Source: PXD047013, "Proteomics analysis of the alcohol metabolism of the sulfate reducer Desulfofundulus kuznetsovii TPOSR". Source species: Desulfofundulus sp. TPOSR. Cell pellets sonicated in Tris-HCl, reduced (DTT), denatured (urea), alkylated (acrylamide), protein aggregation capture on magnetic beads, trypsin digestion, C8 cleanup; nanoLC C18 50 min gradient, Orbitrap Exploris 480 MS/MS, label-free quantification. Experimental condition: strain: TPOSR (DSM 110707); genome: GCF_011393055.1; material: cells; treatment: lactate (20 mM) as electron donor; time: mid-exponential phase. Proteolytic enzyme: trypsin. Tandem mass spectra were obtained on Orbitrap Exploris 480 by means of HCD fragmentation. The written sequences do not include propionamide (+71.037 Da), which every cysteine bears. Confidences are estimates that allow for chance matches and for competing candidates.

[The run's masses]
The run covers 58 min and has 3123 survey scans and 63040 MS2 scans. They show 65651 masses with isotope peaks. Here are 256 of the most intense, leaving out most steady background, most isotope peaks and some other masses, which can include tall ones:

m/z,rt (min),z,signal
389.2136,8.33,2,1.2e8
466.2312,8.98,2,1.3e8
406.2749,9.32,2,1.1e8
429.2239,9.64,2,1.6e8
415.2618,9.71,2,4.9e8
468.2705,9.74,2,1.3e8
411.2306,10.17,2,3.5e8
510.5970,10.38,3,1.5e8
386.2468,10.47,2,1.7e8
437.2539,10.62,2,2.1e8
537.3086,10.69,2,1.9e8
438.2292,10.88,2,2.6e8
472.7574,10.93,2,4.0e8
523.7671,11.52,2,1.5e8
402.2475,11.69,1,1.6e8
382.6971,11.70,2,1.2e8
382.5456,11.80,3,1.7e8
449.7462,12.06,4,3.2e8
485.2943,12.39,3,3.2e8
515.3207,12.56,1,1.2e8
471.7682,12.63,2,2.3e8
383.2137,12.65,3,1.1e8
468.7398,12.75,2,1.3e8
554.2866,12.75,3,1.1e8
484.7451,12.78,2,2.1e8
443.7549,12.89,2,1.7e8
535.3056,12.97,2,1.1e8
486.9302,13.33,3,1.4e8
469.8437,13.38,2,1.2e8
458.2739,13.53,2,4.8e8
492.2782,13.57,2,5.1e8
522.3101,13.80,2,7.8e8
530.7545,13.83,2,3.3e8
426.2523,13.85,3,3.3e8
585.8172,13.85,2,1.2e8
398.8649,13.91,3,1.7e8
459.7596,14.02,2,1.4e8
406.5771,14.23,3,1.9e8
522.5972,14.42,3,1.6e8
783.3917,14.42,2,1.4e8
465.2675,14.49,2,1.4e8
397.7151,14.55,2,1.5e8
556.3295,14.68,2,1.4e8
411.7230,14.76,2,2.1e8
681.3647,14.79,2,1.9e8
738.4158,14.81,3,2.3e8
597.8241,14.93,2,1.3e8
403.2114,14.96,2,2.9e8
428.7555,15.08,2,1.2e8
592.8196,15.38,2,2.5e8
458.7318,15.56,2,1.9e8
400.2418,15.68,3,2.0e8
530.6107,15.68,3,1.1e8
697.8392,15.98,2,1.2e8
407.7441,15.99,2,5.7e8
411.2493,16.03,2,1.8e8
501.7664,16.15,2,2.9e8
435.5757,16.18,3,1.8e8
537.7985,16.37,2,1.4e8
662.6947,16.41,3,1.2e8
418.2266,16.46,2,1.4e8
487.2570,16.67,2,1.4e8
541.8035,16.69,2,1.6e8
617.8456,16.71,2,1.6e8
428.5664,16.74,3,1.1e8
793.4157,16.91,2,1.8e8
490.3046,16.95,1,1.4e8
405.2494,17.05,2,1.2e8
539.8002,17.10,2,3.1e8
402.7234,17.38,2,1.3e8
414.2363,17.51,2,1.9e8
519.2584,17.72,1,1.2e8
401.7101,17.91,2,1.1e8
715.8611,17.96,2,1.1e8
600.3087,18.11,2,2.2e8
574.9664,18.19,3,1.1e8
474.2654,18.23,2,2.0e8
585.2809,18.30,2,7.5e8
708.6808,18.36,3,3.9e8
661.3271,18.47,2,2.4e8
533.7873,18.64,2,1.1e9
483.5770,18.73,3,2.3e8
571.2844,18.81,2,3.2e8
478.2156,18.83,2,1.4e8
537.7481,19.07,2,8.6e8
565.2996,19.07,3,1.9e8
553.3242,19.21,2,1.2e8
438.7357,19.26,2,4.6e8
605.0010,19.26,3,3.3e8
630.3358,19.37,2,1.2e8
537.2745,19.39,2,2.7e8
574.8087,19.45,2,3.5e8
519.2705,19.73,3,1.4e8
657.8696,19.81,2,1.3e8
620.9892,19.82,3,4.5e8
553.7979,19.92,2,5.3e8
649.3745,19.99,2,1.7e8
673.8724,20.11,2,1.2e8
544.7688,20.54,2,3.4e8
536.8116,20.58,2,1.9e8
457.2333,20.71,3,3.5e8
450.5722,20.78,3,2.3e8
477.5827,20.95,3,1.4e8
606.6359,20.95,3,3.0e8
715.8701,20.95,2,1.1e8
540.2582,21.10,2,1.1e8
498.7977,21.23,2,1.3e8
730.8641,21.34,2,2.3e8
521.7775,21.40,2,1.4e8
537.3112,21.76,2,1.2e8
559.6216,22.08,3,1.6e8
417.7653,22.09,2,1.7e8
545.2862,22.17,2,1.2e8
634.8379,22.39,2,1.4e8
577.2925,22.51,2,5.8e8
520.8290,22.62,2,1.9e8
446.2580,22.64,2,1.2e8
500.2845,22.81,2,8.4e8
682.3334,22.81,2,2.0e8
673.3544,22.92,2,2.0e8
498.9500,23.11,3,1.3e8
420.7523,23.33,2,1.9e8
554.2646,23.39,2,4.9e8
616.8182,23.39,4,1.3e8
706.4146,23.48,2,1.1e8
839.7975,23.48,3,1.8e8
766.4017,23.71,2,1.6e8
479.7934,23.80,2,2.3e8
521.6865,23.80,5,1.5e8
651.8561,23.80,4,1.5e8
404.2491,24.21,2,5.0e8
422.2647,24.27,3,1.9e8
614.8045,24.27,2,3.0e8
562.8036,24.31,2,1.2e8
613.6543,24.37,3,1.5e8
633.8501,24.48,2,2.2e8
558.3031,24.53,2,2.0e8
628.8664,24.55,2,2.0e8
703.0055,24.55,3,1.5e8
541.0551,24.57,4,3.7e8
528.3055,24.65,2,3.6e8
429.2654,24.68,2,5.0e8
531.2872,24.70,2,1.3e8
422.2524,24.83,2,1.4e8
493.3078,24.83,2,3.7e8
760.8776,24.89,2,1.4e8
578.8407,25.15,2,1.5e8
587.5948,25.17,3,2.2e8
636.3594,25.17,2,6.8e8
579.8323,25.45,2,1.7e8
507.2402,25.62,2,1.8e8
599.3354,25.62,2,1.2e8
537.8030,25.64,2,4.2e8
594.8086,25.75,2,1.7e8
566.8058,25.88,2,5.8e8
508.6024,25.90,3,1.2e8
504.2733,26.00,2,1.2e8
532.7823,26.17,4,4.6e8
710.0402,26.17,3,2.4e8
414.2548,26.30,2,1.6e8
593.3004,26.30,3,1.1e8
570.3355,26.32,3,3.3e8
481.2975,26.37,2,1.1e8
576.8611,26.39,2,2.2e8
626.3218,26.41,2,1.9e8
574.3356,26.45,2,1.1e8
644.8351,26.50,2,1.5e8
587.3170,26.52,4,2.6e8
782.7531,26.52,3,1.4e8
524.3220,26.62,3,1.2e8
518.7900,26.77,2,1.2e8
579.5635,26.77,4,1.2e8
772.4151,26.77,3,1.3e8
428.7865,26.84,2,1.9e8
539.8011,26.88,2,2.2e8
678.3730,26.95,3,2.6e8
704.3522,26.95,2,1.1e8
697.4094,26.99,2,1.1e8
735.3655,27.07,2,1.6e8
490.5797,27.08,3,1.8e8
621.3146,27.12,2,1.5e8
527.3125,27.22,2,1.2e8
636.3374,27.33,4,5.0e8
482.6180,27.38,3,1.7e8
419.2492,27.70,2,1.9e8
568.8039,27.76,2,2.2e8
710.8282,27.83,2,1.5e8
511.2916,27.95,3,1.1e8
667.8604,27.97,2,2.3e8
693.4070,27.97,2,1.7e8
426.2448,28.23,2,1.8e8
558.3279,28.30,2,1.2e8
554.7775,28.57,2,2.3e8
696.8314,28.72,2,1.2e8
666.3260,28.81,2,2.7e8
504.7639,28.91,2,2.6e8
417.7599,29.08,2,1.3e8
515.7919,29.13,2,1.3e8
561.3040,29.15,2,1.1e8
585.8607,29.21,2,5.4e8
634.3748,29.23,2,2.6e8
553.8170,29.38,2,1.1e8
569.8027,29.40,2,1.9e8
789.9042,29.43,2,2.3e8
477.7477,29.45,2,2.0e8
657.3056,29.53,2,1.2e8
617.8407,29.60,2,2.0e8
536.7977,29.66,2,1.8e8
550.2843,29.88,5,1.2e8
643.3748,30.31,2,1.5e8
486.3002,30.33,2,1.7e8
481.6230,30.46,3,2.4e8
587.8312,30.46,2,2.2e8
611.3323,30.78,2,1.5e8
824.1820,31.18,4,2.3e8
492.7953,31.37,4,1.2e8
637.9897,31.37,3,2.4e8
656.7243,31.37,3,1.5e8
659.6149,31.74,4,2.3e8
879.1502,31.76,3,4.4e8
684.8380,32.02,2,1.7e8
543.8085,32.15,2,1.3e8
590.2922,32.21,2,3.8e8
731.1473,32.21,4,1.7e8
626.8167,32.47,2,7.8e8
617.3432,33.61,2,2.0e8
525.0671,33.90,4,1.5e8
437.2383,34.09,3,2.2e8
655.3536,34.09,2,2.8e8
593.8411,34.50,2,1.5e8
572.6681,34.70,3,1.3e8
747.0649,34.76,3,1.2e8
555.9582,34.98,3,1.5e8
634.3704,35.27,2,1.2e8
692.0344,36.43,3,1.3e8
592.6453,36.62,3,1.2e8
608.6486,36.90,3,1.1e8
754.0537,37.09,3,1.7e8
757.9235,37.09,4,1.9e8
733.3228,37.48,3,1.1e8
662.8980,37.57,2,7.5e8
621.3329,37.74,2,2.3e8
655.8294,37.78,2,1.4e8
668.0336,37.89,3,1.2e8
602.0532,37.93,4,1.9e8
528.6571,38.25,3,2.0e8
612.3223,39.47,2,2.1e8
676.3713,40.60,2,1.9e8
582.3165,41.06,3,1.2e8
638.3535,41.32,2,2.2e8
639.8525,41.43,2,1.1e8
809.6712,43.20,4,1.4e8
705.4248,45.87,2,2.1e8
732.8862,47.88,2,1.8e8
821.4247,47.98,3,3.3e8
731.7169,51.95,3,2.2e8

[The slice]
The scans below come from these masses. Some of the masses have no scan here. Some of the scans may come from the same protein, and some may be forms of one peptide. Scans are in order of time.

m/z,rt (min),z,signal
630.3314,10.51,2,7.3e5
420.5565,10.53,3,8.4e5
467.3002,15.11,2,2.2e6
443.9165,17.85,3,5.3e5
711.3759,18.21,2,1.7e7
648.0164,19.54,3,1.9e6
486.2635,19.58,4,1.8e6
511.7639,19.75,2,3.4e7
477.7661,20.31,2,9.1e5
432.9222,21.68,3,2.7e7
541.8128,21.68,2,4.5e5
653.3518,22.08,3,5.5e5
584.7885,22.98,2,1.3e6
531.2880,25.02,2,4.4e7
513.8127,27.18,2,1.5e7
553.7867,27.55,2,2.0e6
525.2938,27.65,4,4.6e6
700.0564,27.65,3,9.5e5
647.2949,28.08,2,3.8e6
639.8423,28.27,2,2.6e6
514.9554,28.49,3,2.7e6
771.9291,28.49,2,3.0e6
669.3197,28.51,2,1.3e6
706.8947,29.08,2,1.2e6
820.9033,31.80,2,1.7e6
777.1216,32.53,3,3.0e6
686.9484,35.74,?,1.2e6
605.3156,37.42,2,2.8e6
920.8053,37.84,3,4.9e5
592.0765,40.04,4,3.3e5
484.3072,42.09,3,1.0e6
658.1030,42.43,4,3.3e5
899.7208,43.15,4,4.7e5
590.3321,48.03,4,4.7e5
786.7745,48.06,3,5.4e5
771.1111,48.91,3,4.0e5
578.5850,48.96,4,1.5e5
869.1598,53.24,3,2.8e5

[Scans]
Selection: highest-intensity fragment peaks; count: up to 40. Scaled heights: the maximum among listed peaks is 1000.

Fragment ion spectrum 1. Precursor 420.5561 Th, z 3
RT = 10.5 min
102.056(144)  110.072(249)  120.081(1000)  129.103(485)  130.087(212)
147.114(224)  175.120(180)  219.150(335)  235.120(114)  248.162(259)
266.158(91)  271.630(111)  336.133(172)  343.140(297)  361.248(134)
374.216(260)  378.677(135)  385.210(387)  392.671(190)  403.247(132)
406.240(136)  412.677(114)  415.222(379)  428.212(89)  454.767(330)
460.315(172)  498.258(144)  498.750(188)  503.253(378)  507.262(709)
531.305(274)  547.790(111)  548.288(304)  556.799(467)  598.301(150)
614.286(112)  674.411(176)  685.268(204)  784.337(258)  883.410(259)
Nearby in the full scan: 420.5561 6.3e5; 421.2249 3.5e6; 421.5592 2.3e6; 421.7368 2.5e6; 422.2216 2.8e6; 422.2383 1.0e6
First choice: FVRQPEEAQR
Est. probability: 0.99
Protein: 4Fe-4S dicluster domain-containing protein (SAMN02745219_00971, A0A1M6DM77, Desulfofundulus thermosubterraneus)
Peak annotations: 120.08 (immonium F) | 507.26 (y8²⁺) | 556.80 (y9²⁺) | 503.25 (y4) | 219.15 (a2) | 548.29 (y9-NH3²⁺) | 531.31 (b4) | 374.22 (y3) | 498.75 (y8-NH3²⁺) | 175.12 (y1) | 498.26 (y8-H2O²⁺) | 102.06 (immonium E) | 403.25 (b3) | 614.29 (y5-H2O) | 547.79 (y9-H2O²⁺) | 266.16 (b4²⁺)

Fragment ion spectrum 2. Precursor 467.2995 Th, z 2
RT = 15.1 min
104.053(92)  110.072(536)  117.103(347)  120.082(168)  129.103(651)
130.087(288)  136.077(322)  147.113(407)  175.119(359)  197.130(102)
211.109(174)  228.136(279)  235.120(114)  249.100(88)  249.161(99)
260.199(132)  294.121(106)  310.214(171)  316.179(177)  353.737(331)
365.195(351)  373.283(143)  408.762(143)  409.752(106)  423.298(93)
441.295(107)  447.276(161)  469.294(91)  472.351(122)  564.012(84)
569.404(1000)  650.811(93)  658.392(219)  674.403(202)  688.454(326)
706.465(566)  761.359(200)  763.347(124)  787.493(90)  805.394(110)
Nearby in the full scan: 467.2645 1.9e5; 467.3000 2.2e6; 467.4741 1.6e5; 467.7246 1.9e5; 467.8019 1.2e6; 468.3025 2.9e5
First choice: VQHPVLLK
Est. probability: 0.99
Protein: 3-deoxy-D-arabinoheptulosonate-7-phosphate synthase (SAMN02745219_02015, A0A1M6HH68, Desulfofundulus thermosubterraneus)
Peak annotations: 569.40 (y5) | 129.10 (y1-H2O) | 706.47 (y6) | 110.07 (immonium H) | 147.11 (y1) | 365.20 (b3) | 353.74 (y6²⁺) | 130.09 (y1-NH3) | 228.14 (b2) | 674.40 (b6) | 211.11 (b2-NH3) | 310.21 (internal-PVL) | 447.28 (internal-HPVL) | 373.28 (y3) | 260.20 (y2) | 472.35 (y4) | 235.12 (internal-HP) | 197.13 (internal-PV) | 423.30 (internal-PVLL) | 787.49 (b7)

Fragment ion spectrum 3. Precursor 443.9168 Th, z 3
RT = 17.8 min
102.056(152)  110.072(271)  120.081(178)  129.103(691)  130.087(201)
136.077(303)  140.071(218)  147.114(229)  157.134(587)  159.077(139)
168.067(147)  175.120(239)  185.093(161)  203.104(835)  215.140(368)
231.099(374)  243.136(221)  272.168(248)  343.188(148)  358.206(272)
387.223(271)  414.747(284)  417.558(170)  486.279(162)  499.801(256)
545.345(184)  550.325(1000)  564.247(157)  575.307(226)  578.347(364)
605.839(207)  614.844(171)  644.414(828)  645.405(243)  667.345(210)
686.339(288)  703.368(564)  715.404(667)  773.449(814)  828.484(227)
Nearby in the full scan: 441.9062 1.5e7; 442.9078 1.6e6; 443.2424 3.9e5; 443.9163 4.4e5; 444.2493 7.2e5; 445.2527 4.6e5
First choice: TETGILHQFRK
Est. probability: 0.99
Protein: Quinolinate synthase (nadA, A0A1M6DZT5, Desulfofundulus thermosubterraneus)
Peak annotations: 550.33 (y9²⁺) | 203.10 (a2) | 129.10 (y1-H2O) | 715.40 (y5) | 231.10 (b2) | 578.35 (y4) | 414.75 (y6²⁺) | 358.21 (y5²⁺) | 110.07 (immonium H) | 499.80 (y8²⁺) | 147.11 (y1) | 828.48 (y6) | 605.84 (y10-H2O²⁺) | 130.09 (y1-NH3) | 120.08 (immonium F) | 614.84 (y10²⁺) | 102.06 (immonium E) | 159.08 (internal-TG)

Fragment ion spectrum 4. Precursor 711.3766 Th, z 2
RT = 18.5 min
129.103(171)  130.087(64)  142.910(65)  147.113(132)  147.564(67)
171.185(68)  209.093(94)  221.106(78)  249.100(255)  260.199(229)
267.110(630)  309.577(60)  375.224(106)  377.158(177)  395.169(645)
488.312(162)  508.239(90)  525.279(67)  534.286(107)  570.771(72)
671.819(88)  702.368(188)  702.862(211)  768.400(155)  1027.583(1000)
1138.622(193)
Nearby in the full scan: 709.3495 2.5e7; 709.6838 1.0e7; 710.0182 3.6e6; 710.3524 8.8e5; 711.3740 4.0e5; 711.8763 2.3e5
First choice: EHQPQNTVIDLK
Est. probability: 0.99
Protein: 3-deoxy-D-arabinoheptulosonate-7-phosphate synthase (SAMN02745219_02015, A0A1M6HH68, Desulfofundulus thermosubterraneus)
Peak annotations: 1027.58 (y9) | 395.17 (b3) | 267.11 (b2) | 249.10 (b2-H2O) | 260.20 (y2) | 702.86 (parent-NH3²⁺) | 1138.62 (y10-NH3) | 702.37 (parent-H2O²⁺) | 377.16 (b3-H2O) | 129.10 (y1-H2O) | 488.31 (y4) | 147.11 (y1) | 375.22 (y3) | 130.09 (y1-NH3)

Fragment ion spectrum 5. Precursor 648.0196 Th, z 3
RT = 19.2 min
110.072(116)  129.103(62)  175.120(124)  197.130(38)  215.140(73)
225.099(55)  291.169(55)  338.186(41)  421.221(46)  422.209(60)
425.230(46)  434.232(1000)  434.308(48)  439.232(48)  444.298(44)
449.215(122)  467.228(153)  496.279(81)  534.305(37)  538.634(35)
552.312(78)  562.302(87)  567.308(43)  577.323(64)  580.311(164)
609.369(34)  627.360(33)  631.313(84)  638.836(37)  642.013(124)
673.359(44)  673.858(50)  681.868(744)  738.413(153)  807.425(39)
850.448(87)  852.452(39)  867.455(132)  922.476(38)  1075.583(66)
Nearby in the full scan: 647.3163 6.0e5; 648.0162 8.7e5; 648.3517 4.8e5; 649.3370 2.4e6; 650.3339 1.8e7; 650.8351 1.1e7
First choice: ELSHLPVIADPSHGTGRR
Est. probability: 0.90
Protein: 3-deoxy-D-arabinoheptulosonate-7-phosphate synthase (SAMN02745219_02015, A0A1M6HH68, Desulfofundulus thermosubterraneus)
Peak annotations: 434.23 (y8²⁺) | 681.87 (y13²⁺) | 580.31 (b5) | 467.23 (b4) | 738.41 (y14²⁺) | 867.46 (y8) | 642.01 (parent-H2O³⁺) | 175.12 (y1) | 449.22 (b4-H2O) | 110.07 (immonium H) | 562.30 (b5-H2O) | 496.28 (internal-PVIAD) | 552.31 (a5) | 215.14 (a2) | 1075.58 (b10) | 225.10 (internal-SH) | 673.86 (y13-NH3²⁺ iso1) | 439.23 (a4) | 425.23 (y8-H2O²⁺) | 673.36 (y13-NH3²⁺) | 567.31 (y16³⁺) | 338.19 (internal-LSH) | 197.13 (internal-PV)

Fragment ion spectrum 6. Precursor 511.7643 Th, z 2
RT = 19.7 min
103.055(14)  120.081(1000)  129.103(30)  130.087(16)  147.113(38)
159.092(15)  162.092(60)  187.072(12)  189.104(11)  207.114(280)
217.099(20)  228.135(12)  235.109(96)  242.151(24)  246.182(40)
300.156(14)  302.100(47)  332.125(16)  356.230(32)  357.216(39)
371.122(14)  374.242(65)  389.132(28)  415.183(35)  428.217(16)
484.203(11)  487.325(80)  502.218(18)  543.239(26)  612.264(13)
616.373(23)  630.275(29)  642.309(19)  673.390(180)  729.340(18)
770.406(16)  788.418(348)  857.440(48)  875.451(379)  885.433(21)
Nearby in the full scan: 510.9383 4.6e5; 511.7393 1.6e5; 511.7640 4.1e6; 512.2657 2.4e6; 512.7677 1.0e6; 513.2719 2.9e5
First choice: FSDGEIQVK
Est. probability: 0.99
Protein: Ribose-phosphate pyrophosphokinase (prs, A0A1M6CUL5, Desulfofundulus thermosubterraneus)
Peak annotations: 120.08 (immonium F) | 875.45 (y8) | 788.42 (y7) | 207.11 (a2) | 673.39 (y6) | 235.11 (b2) | 487.33 (y4) | 374.24 (y3) | 857.44 (y8-H2O) | 302.10 (internal-DGE) | 246.18 (y2) | 357.22 (y3-NH3) | 147.11 (y1) | 415.18 (internal-DGEI) | 356.23 (y3-H2O) | 129.10 (y1-H2O) | 389.13 (internal-SDGE) | 242.15 (internal-IQ) | 616.37 (y5) | 217.10 (b2-H2O) | 428.22 (internal-GEIQ) | 130.09 (y1-NH3) | 332.13 (b3-H2O) | 770.41 (y7-H2O) | 300.16 (internal-GEI) | 187.07 (internal-GE) | 228.14 (internal-QV)

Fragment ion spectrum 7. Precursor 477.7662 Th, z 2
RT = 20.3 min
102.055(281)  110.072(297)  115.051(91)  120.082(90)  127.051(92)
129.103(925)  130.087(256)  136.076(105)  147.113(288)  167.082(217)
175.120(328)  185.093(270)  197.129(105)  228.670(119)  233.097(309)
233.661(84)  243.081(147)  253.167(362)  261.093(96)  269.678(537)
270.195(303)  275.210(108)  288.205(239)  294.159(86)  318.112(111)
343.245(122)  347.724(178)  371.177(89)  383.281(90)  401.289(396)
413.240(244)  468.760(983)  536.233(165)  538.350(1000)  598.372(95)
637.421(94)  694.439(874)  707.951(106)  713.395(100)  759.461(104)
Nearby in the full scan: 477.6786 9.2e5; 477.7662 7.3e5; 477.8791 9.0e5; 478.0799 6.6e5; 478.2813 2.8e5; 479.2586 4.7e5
First choice: EMGVHILR
Est. probability: 0.99
Protein: 3-deoxy-D-arabinoheptulosonate-7-phosphate synthase (SAMN02745219_02015, A0A1M6HH68, Desulfofundulus thermosubterraneus)
Peak annotations: 538.35 (y4) | 468.76 (parent-H2O²⁺) | 694.44 (y6) | 269.68 (y4²⁺) | 401.29 (y3) | 175.12 (y1) | 233.10 (a2) | 270.20 (y2-H2O) | 110.07 (immonium H) | 102.06 (a1) | 413.24 (y7²⁺) | 288.21 (y2) | 347.72 (y6²⁺) | 536.23 (b5-H2O) | 243.08 (b2-H2O) | 318.11 (b3) | 261.09 (b2) | 637.42 (y5) | 383.28 (y3-H2O) | 294.16 (internal-GVH)

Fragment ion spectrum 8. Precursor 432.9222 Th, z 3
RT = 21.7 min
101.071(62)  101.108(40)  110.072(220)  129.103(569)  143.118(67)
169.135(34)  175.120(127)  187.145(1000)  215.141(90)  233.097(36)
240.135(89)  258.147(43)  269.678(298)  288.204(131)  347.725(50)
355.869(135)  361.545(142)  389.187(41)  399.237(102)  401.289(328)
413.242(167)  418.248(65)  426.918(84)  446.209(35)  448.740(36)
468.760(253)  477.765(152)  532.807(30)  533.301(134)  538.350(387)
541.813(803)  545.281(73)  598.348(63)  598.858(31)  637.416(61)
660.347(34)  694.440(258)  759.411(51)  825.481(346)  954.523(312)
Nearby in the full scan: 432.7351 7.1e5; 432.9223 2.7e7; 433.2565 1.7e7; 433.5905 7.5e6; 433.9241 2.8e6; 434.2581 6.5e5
Compared with scan 7, the neutral mass is about 342.23 Da heavier. Recurring here: scan 7's y2, y3, y4, y4²⁺, y5, y6, y6²⁺ and y7²⁺. Shifted by that mass: scan 7's b3 to 660.35 (b6 here).
First choice: TLKEMGVHILR
Est. probability: 0.99
Protein: 3-deoxy-D-arabinoheptulosonate-7-phosphate synthase (SAMN02745219_02015, A0A1M6HH68, Desulfofundulus thermosubterraneus)
Peak annotations: 187.15 (a2) | 541.81 (y9²⁺) | 538.35 (y4) | 825.48 (y7) | 401.29 (y3) | 954.52 (y8) | 269.68 (y4²⁺) | 694.44 (y6) | 468.76 (y8-H2O²⁺) | 110.07 (immonium H) | 413.24 (y7²⁺) | 477.77 (y8²⁺) | 361.55 (y9³⁺) | 533.30 (y9-NH3²⁺) | 288.20 (y2) | 175.12 (y1) | 399.24 (y10³⁺) | 215.14 (b2) | 240.14 (internal-KE-H2O) | 426.92 (parent-H2O³⁺) | 637.42 (y5) | 759.41 (b7) | 347.73 (y6²⁺) | 258.15 (internal-KE) | 389.19 (internal-KEM) | 101.11 (immonium K) | 448.74 (b8²⁺) | 446.21 (internal-KEMG) | 660.35 (b6) | 532.81 (y9-H2O²⁺)

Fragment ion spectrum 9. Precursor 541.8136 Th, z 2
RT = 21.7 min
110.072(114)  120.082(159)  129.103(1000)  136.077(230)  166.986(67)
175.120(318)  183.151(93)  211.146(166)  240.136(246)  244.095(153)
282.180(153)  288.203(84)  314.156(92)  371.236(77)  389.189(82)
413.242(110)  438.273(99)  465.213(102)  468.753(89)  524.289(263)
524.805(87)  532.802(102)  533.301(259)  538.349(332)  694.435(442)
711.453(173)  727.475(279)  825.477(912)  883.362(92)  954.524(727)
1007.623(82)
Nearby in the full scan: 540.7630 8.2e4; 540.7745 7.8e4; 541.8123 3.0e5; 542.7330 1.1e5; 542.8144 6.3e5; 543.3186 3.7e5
Compared with scan 7, the neutral mass is about 128.09 Da heavier. Shared peaks include scan 7's y1, y2, y4, y6 and y7²⁺. Moved by the same mass: that scan's b2 to 389.19 (b3 here).
First choice: KEMGVHILR
Est. probability: 0.99
Protein: 3-deoxy-D-arabinoheptulosonate-7-phosphate synthase (SAMN02745219_02015, A0A1M6HH68, Desulfofundulus thermosubterraneus)
Peak annotations: 825.48 (y7) | 954.52 (y8) | 694.44 (y6) | 538.35 (y4) | 175.12 (y1) | 533.30 (parent-NH3²⁺) | 240.14 (b2-H2O) | 110.07 (immonium H) | 413.24 (y7²⁺) | 532.80 (parent-H2O²⁺) | 468.75 (y8-H2O²⁺) | 288.20 (y2) | 389.19 (b3)

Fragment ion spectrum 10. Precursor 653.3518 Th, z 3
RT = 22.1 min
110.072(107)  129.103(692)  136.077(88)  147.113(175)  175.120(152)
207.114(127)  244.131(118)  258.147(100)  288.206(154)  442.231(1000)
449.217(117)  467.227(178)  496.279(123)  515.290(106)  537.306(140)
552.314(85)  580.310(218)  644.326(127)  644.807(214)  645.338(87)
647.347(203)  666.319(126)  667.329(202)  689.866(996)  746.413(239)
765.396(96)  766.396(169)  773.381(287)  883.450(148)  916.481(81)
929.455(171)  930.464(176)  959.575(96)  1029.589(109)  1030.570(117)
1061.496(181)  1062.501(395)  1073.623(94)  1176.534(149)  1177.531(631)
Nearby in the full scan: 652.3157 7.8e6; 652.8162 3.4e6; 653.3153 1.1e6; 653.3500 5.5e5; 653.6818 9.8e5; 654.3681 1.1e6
First choice: ELSHLPVIADPSH[Oxidation]GTGRR
Est. probability: 0.25
Alternatives: ELSHLPVIADP[Oxidation]SHGTGRR, probability 0.15
The peaks do not settle the modification site.
Protein: 3-deoxy-D-arabinoheptulosonate-7-phosphate synthase (SAMN02745219_02015, A0A1M6HH68, Desulfofundulus thermosubterraneus), if the peptide is right
Peak annotations (top candidate): 442.23 (y8²⁺) | 689.87 (y13²⁺) | 746.41 (y14²⁺) | 580.31 (b5) | 647.35 (parent-H2O³⁺) | 467.23 (b4) | 175.12 (y1) | 883.45 (y8) | 496.28 (internal-PVIAD) | 449.22 (b4-H2O) | 110.07 (immonium H) | 552.31 (a5)

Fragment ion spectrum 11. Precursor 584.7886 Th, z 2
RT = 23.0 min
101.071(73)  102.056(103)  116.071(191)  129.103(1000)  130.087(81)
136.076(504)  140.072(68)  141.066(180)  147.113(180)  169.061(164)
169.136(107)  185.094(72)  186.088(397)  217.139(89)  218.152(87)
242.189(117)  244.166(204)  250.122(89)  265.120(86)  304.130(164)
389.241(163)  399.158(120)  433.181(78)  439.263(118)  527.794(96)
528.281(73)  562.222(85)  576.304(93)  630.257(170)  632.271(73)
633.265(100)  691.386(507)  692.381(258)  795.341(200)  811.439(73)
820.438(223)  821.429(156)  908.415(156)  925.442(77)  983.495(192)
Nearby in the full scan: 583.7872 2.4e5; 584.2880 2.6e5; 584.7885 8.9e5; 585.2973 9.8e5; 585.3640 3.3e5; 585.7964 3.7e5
First choice: not identified

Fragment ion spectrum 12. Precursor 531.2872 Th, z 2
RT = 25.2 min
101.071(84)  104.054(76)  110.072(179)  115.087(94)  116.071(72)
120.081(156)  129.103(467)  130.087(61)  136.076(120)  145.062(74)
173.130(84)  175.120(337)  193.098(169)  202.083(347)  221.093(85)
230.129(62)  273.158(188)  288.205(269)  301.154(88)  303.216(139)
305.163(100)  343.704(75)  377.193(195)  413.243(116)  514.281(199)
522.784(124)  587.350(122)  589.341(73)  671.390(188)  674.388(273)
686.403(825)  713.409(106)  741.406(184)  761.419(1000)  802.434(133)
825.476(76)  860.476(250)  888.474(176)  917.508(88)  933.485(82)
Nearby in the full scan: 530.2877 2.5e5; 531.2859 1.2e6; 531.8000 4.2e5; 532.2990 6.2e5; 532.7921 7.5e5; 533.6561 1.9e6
First choice: SGGVSSLADLR
Est. probability: 0.99
Protein: 1-(5-phosphoribosyl)-5-[(5-phosphoribosylamino)methylideneamino] imidazole-4-carboxamide isomerase (hisA, A0A1M6IUJ5, Desulfofundulus thermosubterraneus)
Peak annotations: 761.42 (y7) | 202.08 (b3) | 175.12 (y1) | 674.39 (y6) | 288.21 (y2) | 273.16 (a4) | 587.35 (y5) | 413.24 (internal-LADL) | 917.51 (y9) | 301.15 (b4) | 145.06 (b2)

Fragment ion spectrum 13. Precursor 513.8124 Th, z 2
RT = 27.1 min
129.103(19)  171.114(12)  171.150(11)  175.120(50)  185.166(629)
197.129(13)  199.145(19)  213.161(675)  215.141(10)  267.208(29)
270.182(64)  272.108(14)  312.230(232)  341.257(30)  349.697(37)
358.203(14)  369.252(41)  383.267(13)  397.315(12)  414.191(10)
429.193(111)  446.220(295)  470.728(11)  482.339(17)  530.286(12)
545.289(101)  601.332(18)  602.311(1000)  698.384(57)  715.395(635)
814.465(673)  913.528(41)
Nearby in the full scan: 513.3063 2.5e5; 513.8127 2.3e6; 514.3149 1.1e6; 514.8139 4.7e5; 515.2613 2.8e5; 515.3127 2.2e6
First choice: LVVIGVPCR
Est. probability: 0.99
Protein: 4Fe-4S dicluster domain-containing protein (SAMN02745219_00971, A0A1M6DM77, Desulfofundulus thermosubterraneus)
Peak annotations: 602.31 (y5) | 213.16 (b2) | 814.47 (y7) | 715.40 (y6) | 185.17 (a2) | 446.22 (y3) | 312.23 (b3) | 429.19 (y3-NH3) | 545.29 (y4) | 270.18 (internal-VIG) | 175.12 (y1) | 913.53 (y8) | 369.25 (internal-VVIG) | 199.15 (internal-VV) | 482.34 (b5) | 358.20 (y6²⁺) | 272.11 (internal-PC) | 197.13 (internal-VP) | 171.11 (internal-IG) | 171.15 (internal-VV-CO)

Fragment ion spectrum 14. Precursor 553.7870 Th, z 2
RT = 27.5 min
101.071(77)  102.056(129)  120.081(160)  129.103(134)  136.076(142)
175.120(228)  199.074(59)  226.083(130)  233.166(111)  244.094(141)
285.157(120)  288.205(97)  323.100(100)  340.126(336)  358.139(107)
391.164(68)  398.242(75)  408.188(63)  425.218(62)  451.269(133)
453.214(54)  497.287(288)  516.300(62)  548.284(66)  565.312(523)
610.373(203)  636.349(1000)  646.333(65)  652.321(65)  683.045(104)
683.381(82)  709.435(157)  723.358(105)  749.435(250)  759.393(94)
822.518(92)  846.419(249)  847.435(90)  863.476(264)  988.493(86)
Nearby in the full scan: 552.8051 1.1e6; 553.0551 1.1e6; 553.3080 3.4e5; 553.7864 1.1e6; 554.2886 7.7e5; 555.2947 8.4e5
First choice: ENNLANYLR
Est. probability: 0.99
Protein: 4Fe-4S dicluster domain-containing protein (SAMN02745219_00971, A0A1M6DM77, Desulfofundulus thermosubterraneus)
Peak annotations: 636.35 (y5) | 565.31 (y4) | 340.13 (b3-H2O) | 863.48 (y7) | 749.44 (y6) | 175.12 (y1) | 136.08 (immonium Y) | 244.09 (b2) | 451.27 (y3) | 226.08 (b2-H2O) | 102.06 (a1) | 358.14 (b3) | 288.21 (y2) | 548.28 (y4-NH3) | 453.21 (b4-H2O)

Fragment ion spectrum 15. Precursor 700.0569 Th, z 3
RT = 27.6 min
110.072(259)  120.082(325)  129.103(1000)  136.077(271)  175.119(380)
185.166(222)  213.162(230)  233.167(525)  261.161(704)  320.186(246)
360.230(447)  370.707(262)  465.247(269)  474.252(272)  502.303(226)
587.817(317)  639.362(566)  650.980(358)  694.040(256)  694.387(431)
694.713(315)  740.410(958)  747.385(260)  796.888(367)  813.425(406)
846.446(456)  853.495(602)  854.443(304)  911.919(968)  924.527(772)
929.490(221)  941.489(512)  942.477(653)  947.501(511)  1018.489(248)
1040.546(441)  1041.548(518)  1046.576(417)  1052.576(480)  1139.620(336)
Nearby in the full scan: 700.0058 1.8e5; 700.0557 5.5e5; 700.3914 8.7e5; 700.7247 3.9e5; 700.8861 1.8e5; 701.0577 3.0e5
First choice: YLREQGVTVQALTHEVVR
Est. probability: 0.99
Protein: 4Fe-4S dicluster domain-containing protein (SAMN02745219_02793, A0A1M6K6D8, Desulfofundulus thermosubterraneus)
Peak annotations: 740.41 (y6) | 924.53 (y8) | 853.50 (y7) | 639.36 (y5) | 947.50 (b8) | 1052.58 (y9) | 846.45 (b7) | 694.39 (parent-NH3³⁺) | 1046.58 (b9) | 175.12 (y1) | 587.82 (b10²⁺) | 854.44 (b15-H2O²⁺) | 474.25 (b8²⁺) | 136.08 (immonium Y) | 465.25 (b8-H2O²⁺) | 370.71 (y6²⁺) | 747.39 (b6) | 110.07 (immonium H) | 694.04 (parent-H2O³⁺) | 320.19 (y5²⁺) | 502.30 (y4) | 929.49 (b8-H2O)

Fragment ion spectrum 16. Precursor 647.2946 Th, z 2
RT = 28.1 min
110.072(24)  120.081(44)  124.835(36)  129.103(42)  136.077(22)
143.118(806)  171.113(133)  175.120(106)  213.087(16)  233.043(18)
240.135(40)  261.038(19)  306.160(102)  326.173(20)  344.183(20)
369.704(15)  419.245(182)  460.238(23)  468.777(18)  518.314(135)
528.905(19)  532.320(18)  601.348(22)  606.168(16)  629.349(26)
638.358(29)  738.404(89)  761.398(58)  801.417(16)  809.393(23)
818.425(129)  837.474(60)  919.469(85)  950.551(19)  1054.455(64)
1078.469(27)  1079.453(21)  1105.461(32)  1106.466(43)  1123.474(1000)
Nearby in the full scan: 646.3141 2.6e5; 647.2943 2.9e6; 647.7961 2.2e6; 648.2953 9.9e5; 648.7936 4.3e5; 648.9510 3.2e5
First choice: unidentified

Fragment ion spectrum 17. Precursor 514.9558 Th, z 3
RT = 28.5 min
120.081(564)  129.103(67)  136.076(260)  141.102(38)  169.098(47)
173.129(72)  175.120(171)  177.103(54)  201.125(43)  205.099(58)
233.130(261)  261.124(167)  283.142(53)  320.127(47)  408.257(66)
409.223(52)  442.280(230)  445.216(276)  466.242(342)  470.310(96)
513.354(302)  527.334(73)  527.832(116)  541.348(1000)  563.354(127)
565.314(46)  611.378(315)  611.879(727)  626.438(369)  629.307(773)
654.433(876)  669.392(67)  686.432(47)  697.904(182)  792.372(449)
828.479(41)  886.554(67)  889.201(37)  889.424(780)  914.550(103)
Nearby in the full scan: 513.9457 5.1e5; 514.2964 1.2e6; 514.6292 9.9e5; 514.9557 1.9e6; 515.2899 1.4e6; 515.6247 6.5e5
First choice: RITAVLPYYGYAR
Est. probability: 0.99
Protein: Ribose-phosphate pyrophosphokinase (prs, A0A1M6CUL5, Desulfofundulus thermosubterraneus)
Peak annotations: 541.35 (b5) | 654.43 (b6) | 889.42 (y7) | 629.31 (y5) | 792.37 (y6) | 626.44 (a6) | 466.24 (y4) | 513.35 (a5) | 445.22 (y7²⁺) | 233.13 (internal-PY-CO) | 136.08 (immonium Y) | 442.28 (b4) | 175.12 (y1) | 261.12 (internal-PY) | 914.55 (b8) | 886.55 (a8) | 409.22 (y3)

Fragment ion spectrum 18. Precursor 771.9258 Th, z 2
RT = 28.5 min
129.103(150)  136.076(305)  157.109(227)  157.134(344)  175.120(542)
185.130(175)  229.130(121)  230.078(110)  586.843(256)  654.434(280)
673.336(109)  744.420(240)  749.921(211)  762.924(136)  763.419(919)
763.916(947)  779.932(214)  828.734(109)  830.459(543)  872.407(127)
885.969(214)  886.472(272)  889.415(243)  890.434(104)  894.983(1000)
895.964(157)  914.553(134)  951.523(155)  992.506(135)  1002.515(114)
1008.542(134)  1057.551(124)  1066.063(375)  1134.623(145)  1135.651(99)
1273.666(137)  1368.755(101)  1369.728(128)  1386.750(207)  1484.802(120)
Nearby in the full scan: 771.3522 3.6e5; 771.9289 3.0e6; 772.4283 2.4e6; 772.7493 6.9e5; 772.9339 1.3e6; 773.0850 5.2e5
The same neutral mass as scan 17, at another charge and at about the same time. Recurring here: scan 17's b6, b8 and y1.
First choice: RITAVLPYYGYAR
Est. probability: 0.99
Protein: Ribose-phosphate pyrophosphokinase (prs, A0A1M6CUL5, Desulfofundulus thermosubterraneus)
Peak annotations: 763.92 (parent-NH3²⁺ iso1) | 763.42 (parent-NH3²⁺) | 175.12 (y1) | 136.08 (immonium Y) | 654.43 (b6) | 157.11 (y1-H2O) | 1386.75 (y12) | 1273.67 (y11) | 762.92 (parent-H2O²⁺) | 914.55 (b8) | 1369.73 (y12-NH3) | 872.41 (y7-NH3) | 229.13 (y2-NH3) | 1002.52 (y8)

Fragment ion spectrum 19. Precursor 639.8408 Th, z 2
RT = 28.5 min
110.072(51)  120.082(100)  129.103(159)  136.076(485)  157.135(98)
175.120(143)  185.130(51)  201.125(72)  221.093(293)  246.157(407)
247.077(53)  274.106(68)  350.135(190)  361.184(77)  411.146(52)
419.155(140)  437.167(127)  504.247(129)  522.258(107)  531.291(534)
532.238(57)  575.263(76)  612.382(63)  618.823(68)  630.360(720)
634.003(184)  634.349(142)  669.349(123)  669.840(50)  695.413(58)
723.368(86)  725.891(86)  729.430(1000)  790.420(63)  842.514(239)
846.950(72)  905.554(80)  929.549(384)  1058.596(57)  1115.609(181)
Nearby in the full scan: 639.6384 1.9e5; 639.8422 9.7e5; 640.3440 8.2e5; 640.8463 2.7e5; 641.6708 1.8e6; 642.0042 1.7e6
First choice: YGESIVVGIDAR
Est. probability: 0.99
Protein: 1-(5-phosphoribosyl)-5-[(5-phosphoribosylamino)methylideneamino] imidazole-4-carboxamide isomerase (hisA, A0A1M6IUJ5, Desulfofundulus thermosubterraneus)
Peak annotations: 729.43 (y7) | 630.36 (y6) | 531.29 (y5) | 136.08 (immonium Y) | 246.16 (y2) | 929.55 (y9) | 221.09 (b2) | 842.51 (y8) | 350.14 (b3) | 1115.61 (y11) | 175.12 (y1) | 419.16 (b4-H2O) | 437.17 (b4) | 361.18 (y3) | 201.13 (internal-SI) | 274.11 (internal-GES) | 532.24 (b5-H2O) | 1058.60 (y10)

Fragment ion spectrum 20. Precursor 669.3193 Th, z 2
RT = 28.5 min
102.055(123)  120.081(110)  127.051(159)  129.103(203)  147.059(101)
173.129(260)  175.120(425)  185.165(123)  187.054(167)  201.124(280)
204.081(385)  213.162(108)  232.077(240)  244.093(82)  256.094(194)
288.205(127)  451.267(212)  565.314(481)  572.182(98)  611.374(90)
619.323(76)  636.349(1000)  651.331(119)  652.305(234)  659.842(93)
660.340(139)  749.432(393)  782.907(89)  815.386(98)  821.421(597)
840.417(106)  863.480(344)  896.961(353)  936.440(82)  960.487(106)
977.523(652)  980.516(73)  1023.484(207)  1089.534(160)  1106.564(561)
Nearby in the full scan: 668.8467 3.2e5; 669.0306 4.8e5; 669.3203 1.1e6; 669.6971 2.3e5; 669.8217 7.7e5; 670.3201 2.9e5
Against scan 14, this peptide measures about 231.06 Da heavier. The peaks in common include scan 14's y1, y2, y3, y4, y5, y6 and y7.
First choice: GCENNLANYLR
Est. probability: 0.99
Protein: 4Fe-4S dicluster domain-containing protein (SAMN02745219_00971, A0A1M6DM77, Desulfofundulus thermosubterraneus)
Peak annotations: 636.35 (y5) | 977.52 (y8) | 1106.56 (y9) | 565.31 (y4) | 175.12 (y1) | 749.43 (y6) | 204.08 (a2) | 863.48 (y7) | 232.08 (b2) | 451.27 (y3) | 1089.53 (y9-NH3) | 288.21 (y2) | 102.06 (immonium E) | 960.49 (y8-NH3) | 572.18 (b5-NH3) | 244.09 (internal-EN) | 619.32 (y5-NH3)

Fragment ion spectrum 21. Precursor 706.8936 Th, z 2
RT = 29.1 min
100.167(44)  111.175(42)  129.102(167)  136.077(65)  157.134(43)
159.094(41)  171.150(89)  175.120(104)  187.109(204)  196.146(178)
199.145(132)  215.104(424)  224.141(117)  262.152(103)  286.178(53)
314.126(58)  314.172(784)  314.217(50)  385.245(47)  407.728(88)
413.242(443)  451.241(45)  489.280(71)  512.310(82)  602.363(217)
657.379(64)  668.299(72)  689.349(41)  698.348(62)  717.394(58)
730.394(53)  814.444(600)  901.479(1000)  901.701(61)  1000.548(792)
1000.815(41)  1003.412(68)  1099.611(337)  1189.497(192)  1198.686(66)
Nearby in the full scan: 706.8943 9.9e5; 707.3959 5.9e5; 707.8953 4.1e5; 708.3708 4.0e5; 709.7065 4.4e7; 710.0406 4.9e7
First choice: DVVVVSPDLGGVTR
Est. probability: 0.99
Protein: Ribose-phosphate pyrophosphokinase (prs, A0A1M6CUL5, Desulfofundulus thermosubterraneus)
Peak annotations: 901.48 (y9) | 1000.55 (y10) | 314.17 (b3) | 814.44 (y8) | 413.24 (b4) | 215.10 (b2) | 1099.61 (y11) | 602.36 (y6) | 187.11 (a2) | 199.15 (internal-VV) | 175.12 (y1) | 171.15 (internal-VV-CO) | 407.73 (y8²⁺) | 512.31 (b5) | 489.28 (y5) | 1198.69 (y12) | 717.39 (y7) | 286.18 (a3) | 385.25 (a4) | 451.24 (y9²⁺)

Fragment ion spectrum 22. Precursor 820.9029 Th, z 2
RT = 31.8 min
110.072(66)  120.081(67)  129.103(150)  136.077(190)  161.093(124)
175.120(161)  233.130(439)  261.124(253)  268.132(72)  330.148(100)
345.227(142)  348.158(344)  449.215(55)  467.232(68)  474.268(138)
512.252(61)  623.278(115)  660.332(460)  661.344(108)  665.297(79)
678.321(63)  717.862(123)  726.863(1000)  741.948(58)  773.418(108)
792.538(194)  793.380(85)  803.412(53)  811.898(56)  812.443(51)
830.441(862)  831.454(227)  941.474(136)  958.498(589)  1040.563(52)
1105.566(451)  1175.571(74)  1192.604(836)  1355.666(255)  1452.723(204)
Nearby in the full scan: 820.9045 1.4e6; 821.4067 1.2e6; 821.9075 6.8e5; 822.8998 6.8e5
First choice: TSPYSFQGLGEEGLR
Est. probability: 0.99
Protein: 3-deoxy-D-arabinoheptulosonate-7-phosphate synthase (SAMN02745219_02015, A0A1M6HH68, Desulfofundulus thermosubterraneus)
Peak annotations: 726.86 (y13²⁺) | 830.44 (y8) | 1192.60 (y11) | 958.50 (y9) | 660.33 (y6) | 1105.57 (y10) | 233.13 (internal-PY-CO) | 348.16 (internal-SPY) | 1355.67 (y12) | 261.12 (internal-PY) | 1452.72 (y13) | 136.08 (immonium Y) | 175.12 (y1) | 345.23 (y3) | 474.27 (y4) | 941.47 (y9-NH3) | 161.09 (a2) | 717.86 (y13-H2O²⁺) | 773.42 (y7) | 330.15 (internal-SPY-H2O) | 665.30 (b6-H2O) | 1175.57 (y11-NH3) | 268.13 (b3-H2O) | 120.08 (immonium F) | 811.90 (parent-H2O²⁺)

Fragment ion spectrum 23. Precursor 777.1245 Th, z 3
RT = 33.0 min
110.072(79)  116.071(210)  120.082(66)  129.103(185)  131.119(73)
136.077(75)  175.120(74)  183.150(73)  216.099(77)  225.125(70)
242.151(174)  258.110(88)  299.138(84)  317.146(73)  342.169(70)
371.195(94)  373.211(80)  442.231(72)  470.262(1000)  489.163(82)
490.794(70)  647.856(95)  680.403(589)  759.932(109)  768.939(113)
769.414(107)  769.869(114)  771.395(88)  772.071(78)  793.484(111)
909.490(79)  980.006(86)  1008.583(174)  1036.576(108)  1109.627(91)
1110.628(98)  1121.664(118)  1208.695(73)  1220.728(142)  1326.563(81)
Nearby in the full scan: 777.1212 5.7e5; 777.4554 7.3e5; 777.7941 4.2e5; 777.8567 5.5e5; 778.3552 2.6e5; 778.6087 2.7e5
First choice: LQEAPIKEVLVTNTIPIPPEK
Est. probability: 0.99
Protein: Ribose-phosphate pyrophosphokinase (prs, A0A1M6CUL5, Desulfofundulus thermosubterraneus)
Peak annotations: 470.26 (y4) | 680.40 (y6) | 129.10 (y1-H2O) | 242.15 (b2) | 1008.58 (b9) | 1220.73 (b11) | 1121.66 (b10) | 768.94 (b14²⁺) | 793.48 (y7) | 759.93 (b14-H2O²⁺) | 1110.63 (y10 iso1) | 371.20 (b3) | 1109.63 (y10) | 258.11 (internal-QE) | 299.14 (internal-TNT-H2O) | 373.21 (y3) | 216.10 (internal-TN) | 1208.70 (y11) | 317.15 (internal-TNT) | 442.23 (b4) | 225.13 (b2-NH3)

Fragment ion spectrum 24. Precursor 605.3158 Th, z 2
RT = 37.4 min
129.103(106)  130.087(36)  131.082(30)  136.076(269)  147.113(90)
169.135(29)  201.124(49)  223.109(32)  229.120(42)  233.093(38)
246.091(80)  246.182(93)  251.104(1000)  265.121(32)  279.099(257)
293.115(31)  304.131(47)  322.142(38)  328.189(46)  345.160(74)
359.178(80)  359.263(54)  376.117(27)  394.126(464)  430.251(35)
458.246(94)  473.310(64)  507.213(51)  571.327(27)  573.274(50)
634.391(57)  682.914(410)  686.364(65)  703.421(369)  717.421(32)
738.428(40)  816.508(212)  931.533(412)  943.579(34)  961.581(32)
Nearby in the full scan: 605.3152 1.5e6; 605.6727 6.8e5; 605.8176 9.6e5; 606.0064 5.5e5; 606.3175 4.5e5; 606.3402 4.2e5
First choice: DYDLVMNIVK
Est. probability: 0.99
Protein: 4Fe-4S dicluster domain-containing protein (SAMN02745219_02793, A0A1M6K6D8, Desulfofundulus thermosubterraneus)
Peak annotations: 251.10 (a2) | 394.13 (b3) | 931.53 (y8) | 703.42 (y6) | 136.08 (immonium Y) | 279.10 (b2) | 816.51 (y7) | 129.10 (y1-H2O) | 458.25 (internal-LVMN) | 246.18 (y2) | 147.11 (y1) | 246.09 (internal-MN) | 359.18 (internal-MNI) | 345.16 (internal-VMN) | 473.31 (y4) | 359.26 (y3) | 507.21 (b4) | 201.12 (internal-DL-CO) | 328.19 (internal-DLV) | 229.12 (internal-DL) | 130.09 (y1-NH3) | 376.12 (b3-H2O)

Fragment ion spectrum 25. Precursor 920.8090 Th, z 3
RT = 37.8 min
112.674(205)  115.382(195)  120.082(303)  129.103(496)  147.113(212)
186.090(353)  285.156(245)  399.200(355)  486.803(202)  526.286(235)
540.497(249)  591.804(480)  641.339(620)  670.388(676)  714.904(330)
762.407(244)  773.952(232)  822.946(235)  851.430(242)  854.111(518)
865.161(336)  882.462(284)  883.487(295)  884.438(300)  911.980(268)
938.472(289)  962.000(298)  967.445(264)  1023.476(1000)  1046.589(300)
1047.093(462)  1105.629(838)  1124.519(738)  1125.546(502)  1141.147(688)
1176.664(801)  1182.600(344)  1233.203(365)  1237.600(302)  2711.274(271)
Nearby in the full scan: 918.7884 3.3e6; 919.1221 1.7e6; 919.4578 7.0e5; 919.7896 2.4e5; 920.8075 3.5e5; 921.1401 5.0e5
First choice: ANVNPQKEGIMVLELTGDNYEQGLK
Est. probability: 0.99
Protein: 4Fe-4S dicluster domain-containing protein (SAMN02745219_02793, A0A1M6K6D8, Desulfofundulus thermosubterraneus)
Peak annotations: 1023.48 (y9) | 1124.52 (y10) | 641.34 (b12²⁺) | 129.10 (y1-H2O) | 591.80 (b11²⁺) | 399.20 (b4) | 186.09 (b2) | 1182.60 (b11) | 1237.60 (y11) | 938.47 (b9) | 911.98 (y16²⁺) | 285.16 (b3) | 762.41 (b14²⁺) | 851.43 (y7) | 526.29 (b10²⁺) | 147.11 (y1)

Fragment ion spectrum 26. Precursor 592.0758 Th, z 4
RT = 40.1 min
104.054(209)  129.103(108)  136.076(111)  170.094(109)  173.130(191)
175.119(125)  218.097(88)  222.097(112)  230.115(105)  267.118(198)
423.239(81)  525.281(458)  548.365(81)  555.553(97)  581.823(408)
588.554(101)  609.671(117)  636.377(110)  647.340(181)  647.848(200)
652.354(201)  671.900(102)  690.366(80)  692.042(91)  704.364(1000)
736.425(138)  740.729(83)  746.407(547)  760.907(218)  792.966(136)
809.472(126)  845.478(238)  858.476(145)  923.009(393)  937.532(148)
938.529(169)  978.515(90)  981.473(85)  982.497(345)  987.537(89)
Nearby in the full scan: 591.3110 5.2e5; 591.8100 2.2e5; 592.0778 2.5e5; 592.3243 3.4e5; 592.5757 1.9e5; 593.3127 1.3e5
First choice: RRPEPNVAEIMNIVGDIEGKK
Est. probability: 0.90
Protein: Ribose-phosphate pyrophosphokinase (prs, A0A1M6CUL5, Desulfofundulus thermosubterraneus)
Peak annotations: 704.36 (b12²⁺) | 746.41 (y7) | 525.28 (b9²⁺) | 581.82 (b10²⁺) | 845.48 (y8) | 760.91 (b13²⁺) | 104.05 (immonium M) | 647.85 (b11²⁺ iso1) | 647.34 (b11²⁺) | 129.10 (y1-H2O) | 978.52 (y18²⁺) | 423.24 (y8²⁺)

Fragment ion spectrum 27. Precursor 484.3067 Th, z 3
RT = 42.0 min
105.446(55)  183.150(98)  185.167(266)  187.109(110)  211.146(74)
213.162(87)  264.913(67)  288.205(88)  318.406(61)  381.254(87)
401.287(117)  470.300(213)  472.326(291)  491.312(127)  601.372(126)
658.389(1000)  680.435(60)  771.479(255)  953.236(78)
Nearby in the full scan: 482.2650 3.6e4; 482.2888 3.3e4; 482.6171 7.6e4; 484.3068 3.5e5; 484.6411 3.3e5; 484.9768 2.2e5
First choice: VLSVAPLLGEAIIR
Est. probability: 0.99
Protein: a variant or close relative of Ribose-phosphate pyrophosphokinase (prs, A0A1M6CUL5, Desulfofundulus thermosubterraneus)
Peak annotations: 658.39 (y6) | 472.33 (y4) | 185.17 (a2) | 771.48 (y7) | 470.30 (b5) | 491.31 (y9²⁺) | 601.37 (y5) | 401.29 (y3) | 187.11 (internal-SV) | 183.15 (internal-PL-CO) | 288.21 (y2) | 213.16 (b2) | 381.25 (b4-H2O) | 211.15 (internal-PL) | 680.44 (b7)

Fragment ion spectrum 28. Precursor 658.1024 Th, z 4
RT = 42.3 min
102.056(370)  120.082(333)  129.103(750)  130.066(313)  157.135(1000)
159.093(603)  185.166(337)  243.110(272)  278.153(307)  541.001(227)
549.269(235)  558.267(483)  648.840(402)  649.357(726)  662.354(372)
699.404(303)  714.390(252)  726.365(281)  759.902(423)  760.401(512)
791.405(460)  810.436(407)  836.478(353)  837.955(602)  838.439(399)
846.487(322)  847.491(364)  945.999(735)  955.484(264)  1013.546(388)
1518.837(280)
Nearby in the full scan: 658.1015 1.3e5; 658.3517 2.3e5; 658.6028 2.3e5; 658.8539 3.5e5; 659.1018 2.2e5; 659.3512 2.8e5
First choice: NGKVAIEGWGVTAEKNALELAAEMK
Est. probability: 0.90
Protein: 1-(5-phosphoribosyl)-5-[(5-phosphoribosylamino)methylideneamino] imidazole-4-carboxamide isomerase (hisA, A0A1M6IUJ5, Desulfofundulus thermosubterraneus)
Peak annotations: 129.10 (y1-H2O) | 159.09 (immonium W) | 837.96 (y16²⁺) | 760.40 (y14²⁺ iso1) | 791.41 (y7) | 759.90 (y14²⁺) | 662.35 (y6) | 102.06 (immonium E) | 278.15 (y2) | 955.48 (b9) | 549.27 (y5)

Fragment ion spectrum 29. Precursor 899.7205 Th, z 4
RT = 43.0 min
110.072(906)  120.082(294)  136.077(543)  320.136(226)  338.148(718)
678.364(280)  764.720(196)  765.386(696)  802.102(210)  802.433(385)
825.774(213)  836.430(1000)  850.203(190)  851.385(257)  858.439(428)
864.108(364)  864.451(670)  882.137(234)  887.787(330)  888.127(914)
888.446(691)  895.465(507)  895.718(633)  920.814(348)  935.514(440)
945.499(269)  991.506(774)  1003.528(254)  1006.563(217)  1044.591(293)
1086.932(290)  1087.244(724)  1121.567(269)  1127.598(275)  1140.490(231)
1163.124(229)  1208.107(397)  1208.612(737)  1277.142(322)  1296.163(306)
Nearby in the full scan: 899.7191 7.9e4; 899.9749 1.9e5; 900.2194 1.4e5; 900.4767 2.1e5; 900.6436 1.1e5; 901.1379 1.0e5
First choice: EAHPNALVLVHPECRPEVIDLADAVASTTGMIR
Est. probability: 0.90
Protein: Quinolinate synthase (nadA, A0A1M6DZT5, Desulfofundulus thermosubterraneus)
Peak annotations: 836.43 (y8) | 888.13 (b24³⁺ iso1) | 110.07 (immonium H) | 1208.61 (y22²⁺ iso1) | 338.15 (b3) | 765.39 (y7) | 895.72 (parent-NH3⁴⁺ iso1) | 895.47 (parent-NH3⁴⁺) | 935.51 (y9) | 1208.11 (y22²⁺) | 802.43 (b21³⁺ iso1) | 864.11 (b23³⁺) | 920.81 (b25³⁺) | 887.79 (b24³⁺) | 1044.59 (b10) | 678.36 (y6) | 1121.57 (y11) | 945.50 (b9) | 320.14 (b3-H2O) | 825.77 (b22³⁺) | 802.10 (b21³⁺)

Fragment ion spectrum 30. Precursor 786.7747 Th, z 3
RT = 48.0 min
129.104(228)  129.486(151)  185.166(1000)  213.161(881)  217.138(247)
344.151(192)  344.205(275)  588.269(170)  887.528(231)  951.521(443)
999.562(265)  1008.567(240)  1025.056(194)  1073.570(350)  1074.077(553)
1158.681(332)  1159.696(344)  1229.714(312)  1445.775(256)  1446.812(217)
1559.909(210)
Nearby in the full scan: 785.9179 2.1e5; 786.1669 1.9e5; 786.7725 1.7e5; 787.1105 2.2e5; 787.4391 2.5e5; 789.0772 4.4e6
First choice: VIMIDDIIDTAGTITQGAAALKK
Est. probability: 0.90
Protein: Ribose-phosphate pyrophosphokinase (prs, A0A1M6CUL5, Desulfofundulus thermosubterraneus)
Peak annotations: 185.17 (a2) | 213.16 (b2) | 1074.08 (y21²⁺ iso1) | 951.52 (y19²⁺) | 1073.57 (y21²⁺) | 1158.68 (y12) | 1229.71 (y13) | 344.21 (b3) | 1445.78 (y15) | 887.53 (y9) | 129.10 (y1-H2O)

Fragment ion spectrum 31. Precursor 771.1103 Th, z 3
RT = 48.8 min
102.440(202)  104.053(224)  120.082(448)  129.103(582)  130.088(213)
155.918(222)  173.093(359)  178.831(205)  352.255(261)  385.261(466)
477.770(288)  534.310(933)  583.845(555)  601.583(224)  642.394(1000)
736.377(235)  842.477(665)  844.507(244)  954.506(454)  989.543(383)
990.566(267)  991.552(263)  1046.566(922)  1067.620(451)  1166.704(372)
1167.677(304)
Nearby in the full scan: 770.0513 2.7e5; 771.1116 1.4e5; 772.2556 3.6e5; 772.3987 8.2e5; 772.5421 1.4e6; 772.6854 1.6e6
First choice: LLQNKEVELVVGFAEGSLPLR
Est. probability: 0.90
Protein: 4Fe-4S dicluster domain-containing protein (SAMN02745219_00971, A0A1M6DM77, Desulfofundulus thermosubterraneus)
Peak annotations: 642.39 (y6) | 534.31 (b9²⁺) | 1046.57 (y10) | 842.48 (y8) | 583.85 (b10²⁺) | 385.26 (y3) | 1067.62 (b9) | 120.08 (immonium F) | 989.54 (y9) | 477.77 (b8²⁺)

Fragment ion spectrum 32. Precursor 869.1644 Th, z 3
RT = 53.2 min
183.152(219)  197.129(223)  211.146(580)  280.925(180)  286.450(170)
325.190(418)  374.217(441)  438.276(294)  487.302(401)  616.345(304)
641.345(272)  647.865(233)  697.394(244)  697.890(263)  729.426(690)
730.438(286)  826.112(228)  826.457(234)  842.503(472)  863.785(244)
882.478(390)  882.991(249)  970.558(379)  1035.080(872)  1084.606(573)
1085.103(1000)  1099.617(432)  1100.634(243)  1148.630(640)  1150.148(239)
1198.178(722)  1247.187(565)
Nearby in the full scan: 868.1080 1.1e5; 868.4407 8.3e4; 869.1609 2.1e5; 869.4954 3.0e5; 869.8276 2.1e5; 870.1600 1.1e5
First choice: IPVQVGGGIRDMAVIEQLLELGAAR
Est. probability: 0.90
Protein: 1-(5-phosphoribosyl)-5-[(5-phosphoribosylamino)methylideneamino] imidazole-4-carboxamide isomerase (hisA, A0A1M6IUJ5, Desulfofundulus thermosubterraneus)
Peak annotations: 1085.10 (y21²⁺ iso1) | 1035.08 (y20²⁺) | 1198.18 (y23²⁺) | 729.43 (y7) | 1148.63 (y22²⁺) | 211.15 (b2) | 1084.61 (y21²⁺) | 842.50 (y8) | 374.22 (y4) | 1099.62 (y10) | 325.19 (internal-PVQ) | 487.30 (y5) | 882.48 (b17²⁺) | 970.56 (y9) | 616.35 (y6) | 438.28 (b4) | 697.89 (b14²⁺ iso1) | 697.39 (b14²⁺) | 647.87 (y12-NH3²⁺) | 197.13 (internal-PV) | 183.15 (a2)

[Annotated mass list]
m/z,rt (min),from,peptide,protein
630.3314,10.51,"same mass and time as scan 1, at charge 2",FVRQPEEAQR,4Fe-4S dicluster domain-containing protein (A0A1M6DM77)
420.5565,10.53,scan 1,FVRQPEEAQR,4Fe-4S dicluster domain-containing protein (A0A1M6DM77)
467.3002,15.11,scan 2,VQHPVLLK,3-deoxy-D-arabinoheptulosonate-7-phosphate synthase (A0A1M6HH68)
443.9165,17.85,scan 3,TETGILHQFRK,nadA
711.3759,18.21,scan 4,EHQPQNTVIDLK,3-deoxy-D-arabinoheptulosonate-7-phosphate synthase (A0A1M6HH68)
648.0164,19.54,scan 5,ELSHLPVIADPSHGTGRR,3-deoxy-D-arabinoheptulosonate-7-phosphate synthase (A0A1M6HH68)
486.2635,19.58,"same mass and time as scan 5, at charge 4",ELSHLPVIADPSHGTGRR,3-deoxy-D-arabinoheptulosonate-7-phosphate synthase (A0A1M6HH68)
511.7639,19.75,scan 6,FSDGEIQVK,prs
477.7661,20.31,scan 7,EMGVHILR,3-deoxy-D-arabinoheptulosonate-7-phosphate synthase (A0A1M6HH68)
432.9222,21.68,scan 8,TLKEMGVHILR,3-deoxy-D-arabinoheptulosonate-7-phosphate synthase (A0A1M6HH68)
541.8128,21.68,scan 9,KEMGVHILR,3-deoxy-D-arabinoheptulosonate-7-phosphate synthase (A0A1M6HH68)
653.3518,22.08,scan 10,ELSHLPVIADPSH[Oxidation]GTGRR (only a guess),"3-deoxy-D-arabinoheptulosonate-7-phosphate synthase (A0A1M6HH68), if the peptide is right"
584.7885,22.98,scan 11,unassigned,-
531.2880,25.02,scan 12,SGGVSSLADLR,hisA
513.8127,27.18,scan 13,LVVIGVPCR,4Fe-4S dicluster domain-containing protein (A0A1M6DM77)
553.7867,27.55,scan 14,ENNLANYLR,4Fe-4S dicluster domain-containing protein (A0A1M6DM77)
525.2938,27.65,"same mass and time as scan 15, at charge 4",YLREQGVTVQALTHEVVR,4Fe-4S dicluster domain-containing protein (A0A1M6K6D8)
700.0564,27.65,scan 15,YLREQGVTVQALTHEVVR,4Fe-4S dicluster domain-containing protein (A0A1M6K6D8)
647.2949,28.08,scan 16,unassigned,-
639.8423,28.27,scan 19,YGESIVVGIDAR,hisA
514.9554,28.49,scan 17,RITAVLPYYGYAR,prs
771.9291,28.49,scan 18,RITAVLPYYGYAR,prs
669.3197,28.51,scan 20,GCENNLANYLR,4Fe-4S dicluster domain-containing protein (A0A1M6DM77)
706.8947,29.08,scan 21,DVVVVSPDLGGVTR,prs
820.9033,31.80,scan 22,TSPYSFQGLGEEGLR,3-deoxy-D-arabinoheptulosonate-7-phosphate synthase (A0A1M6HH68)
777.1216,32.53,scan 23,LQEAPIKEVLVTNTIPIPPEK,prs
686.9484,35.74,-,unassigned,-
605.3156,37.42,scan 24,DYDLVMNIVK,4Fe-4S dicluster domain-containing protein (A0A1M6K6D8)
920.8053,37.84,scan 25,ANVNPQKEGIMVLELTGDNYEQGLK,4Fe-4S dicluster domain-containing protein (A0A1M6K6D8)
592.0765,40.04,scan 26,RRPEPNVAEIMNIVGDIEGKK,prs
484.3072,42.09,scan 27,VLSVAPLLGEAIIR,a variant or close relative of prs
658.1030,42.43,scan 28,NGKVAIEGWGVTAEKNALELAAEMK,hisA
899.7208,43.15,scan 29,EAHPNALVLVHPECRPEVIDLADAVASTTGMIR,nadA
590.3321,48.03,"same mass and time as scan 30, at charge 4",VIMIDDIIDTAGTITQGAAALKK,prs
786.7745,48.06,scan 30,VIMIDDIIDTAGTITQGAAALKK,prs
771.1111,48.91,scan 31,LLQNKEVELVVGFAEGSLPLR,4Fe-4S dicluster domain-containing protein (A0A1M6DM77)
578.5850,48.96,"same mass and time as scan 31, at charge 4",LLQNKEVELVVGFAEGSLPLR,4Fe-4S dicluster domain-containing protein (A0A1M6DM77)
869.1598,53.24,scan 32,IPVQVGGGIRDMAVIEQLLELGAAR,hisA

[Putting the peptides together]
- Scans 1, 13, 14, 20 and 31: 5 peptides of 4Fe-4S dicluster domain-containing protein (SAMN02745219_00971, A0A1M6DM77, Desulfofundulus thermosubterraneus). These scans cover residues 15-35, 40-49, 55-65 and 97-105 of its 320 residues.
- Scans 2, 4, 5, 7, 8, 9 and 22: 7 peptides of 3-deoxy-D-arabinoheptulosonate-7-phosphate synthase (SAMN02745219_02015, A0A1M6HH68, Desulfofundulus thermosubterraneus). These scans cover residues 10-21, 51-61, 69-83, 135-142 and 195-212 of its 273 residues. Scan 10 may belong here too.
- Scans 3 and 29: 2 peptides of Quinolinate synthase (nadA, A0A1M6DZT5, Desulfofundulus thermosubterraneus). These scans cover residues 192-224 and 238-248 of its 307 residues.
- Scans 6, 17, 18, 21, 23, 26, 27 and 30: 7 peptides of Ribose-phosphate pyrophosphokinase (prs, A0A1M6CUL5, Desulfofundulus thermosubterraneus) or of its close relatives.
- Scans 12, 19, 28 and 32: 4 peptides of 1-(5-phosphoribosyl)-5-[(5-phosphoribosylamino)methylideneamino] imidazole-4-carboxamide isomerase (hisA, A0A1M6IUJ5, Desulfofundulus thermosubterraneus). These scans cover residues 75-99, 120-156 and 196-206 of its 248 residues.
- Scans 15, 24 and 25: 3 peptides of 4Fe-4S dicluster domain-containing protein (SAMN02745219_02793, A0A1M6K6D8, Desulfofundulus thermosubterraneus). These scans cover residues 26-78 of its 133 residues.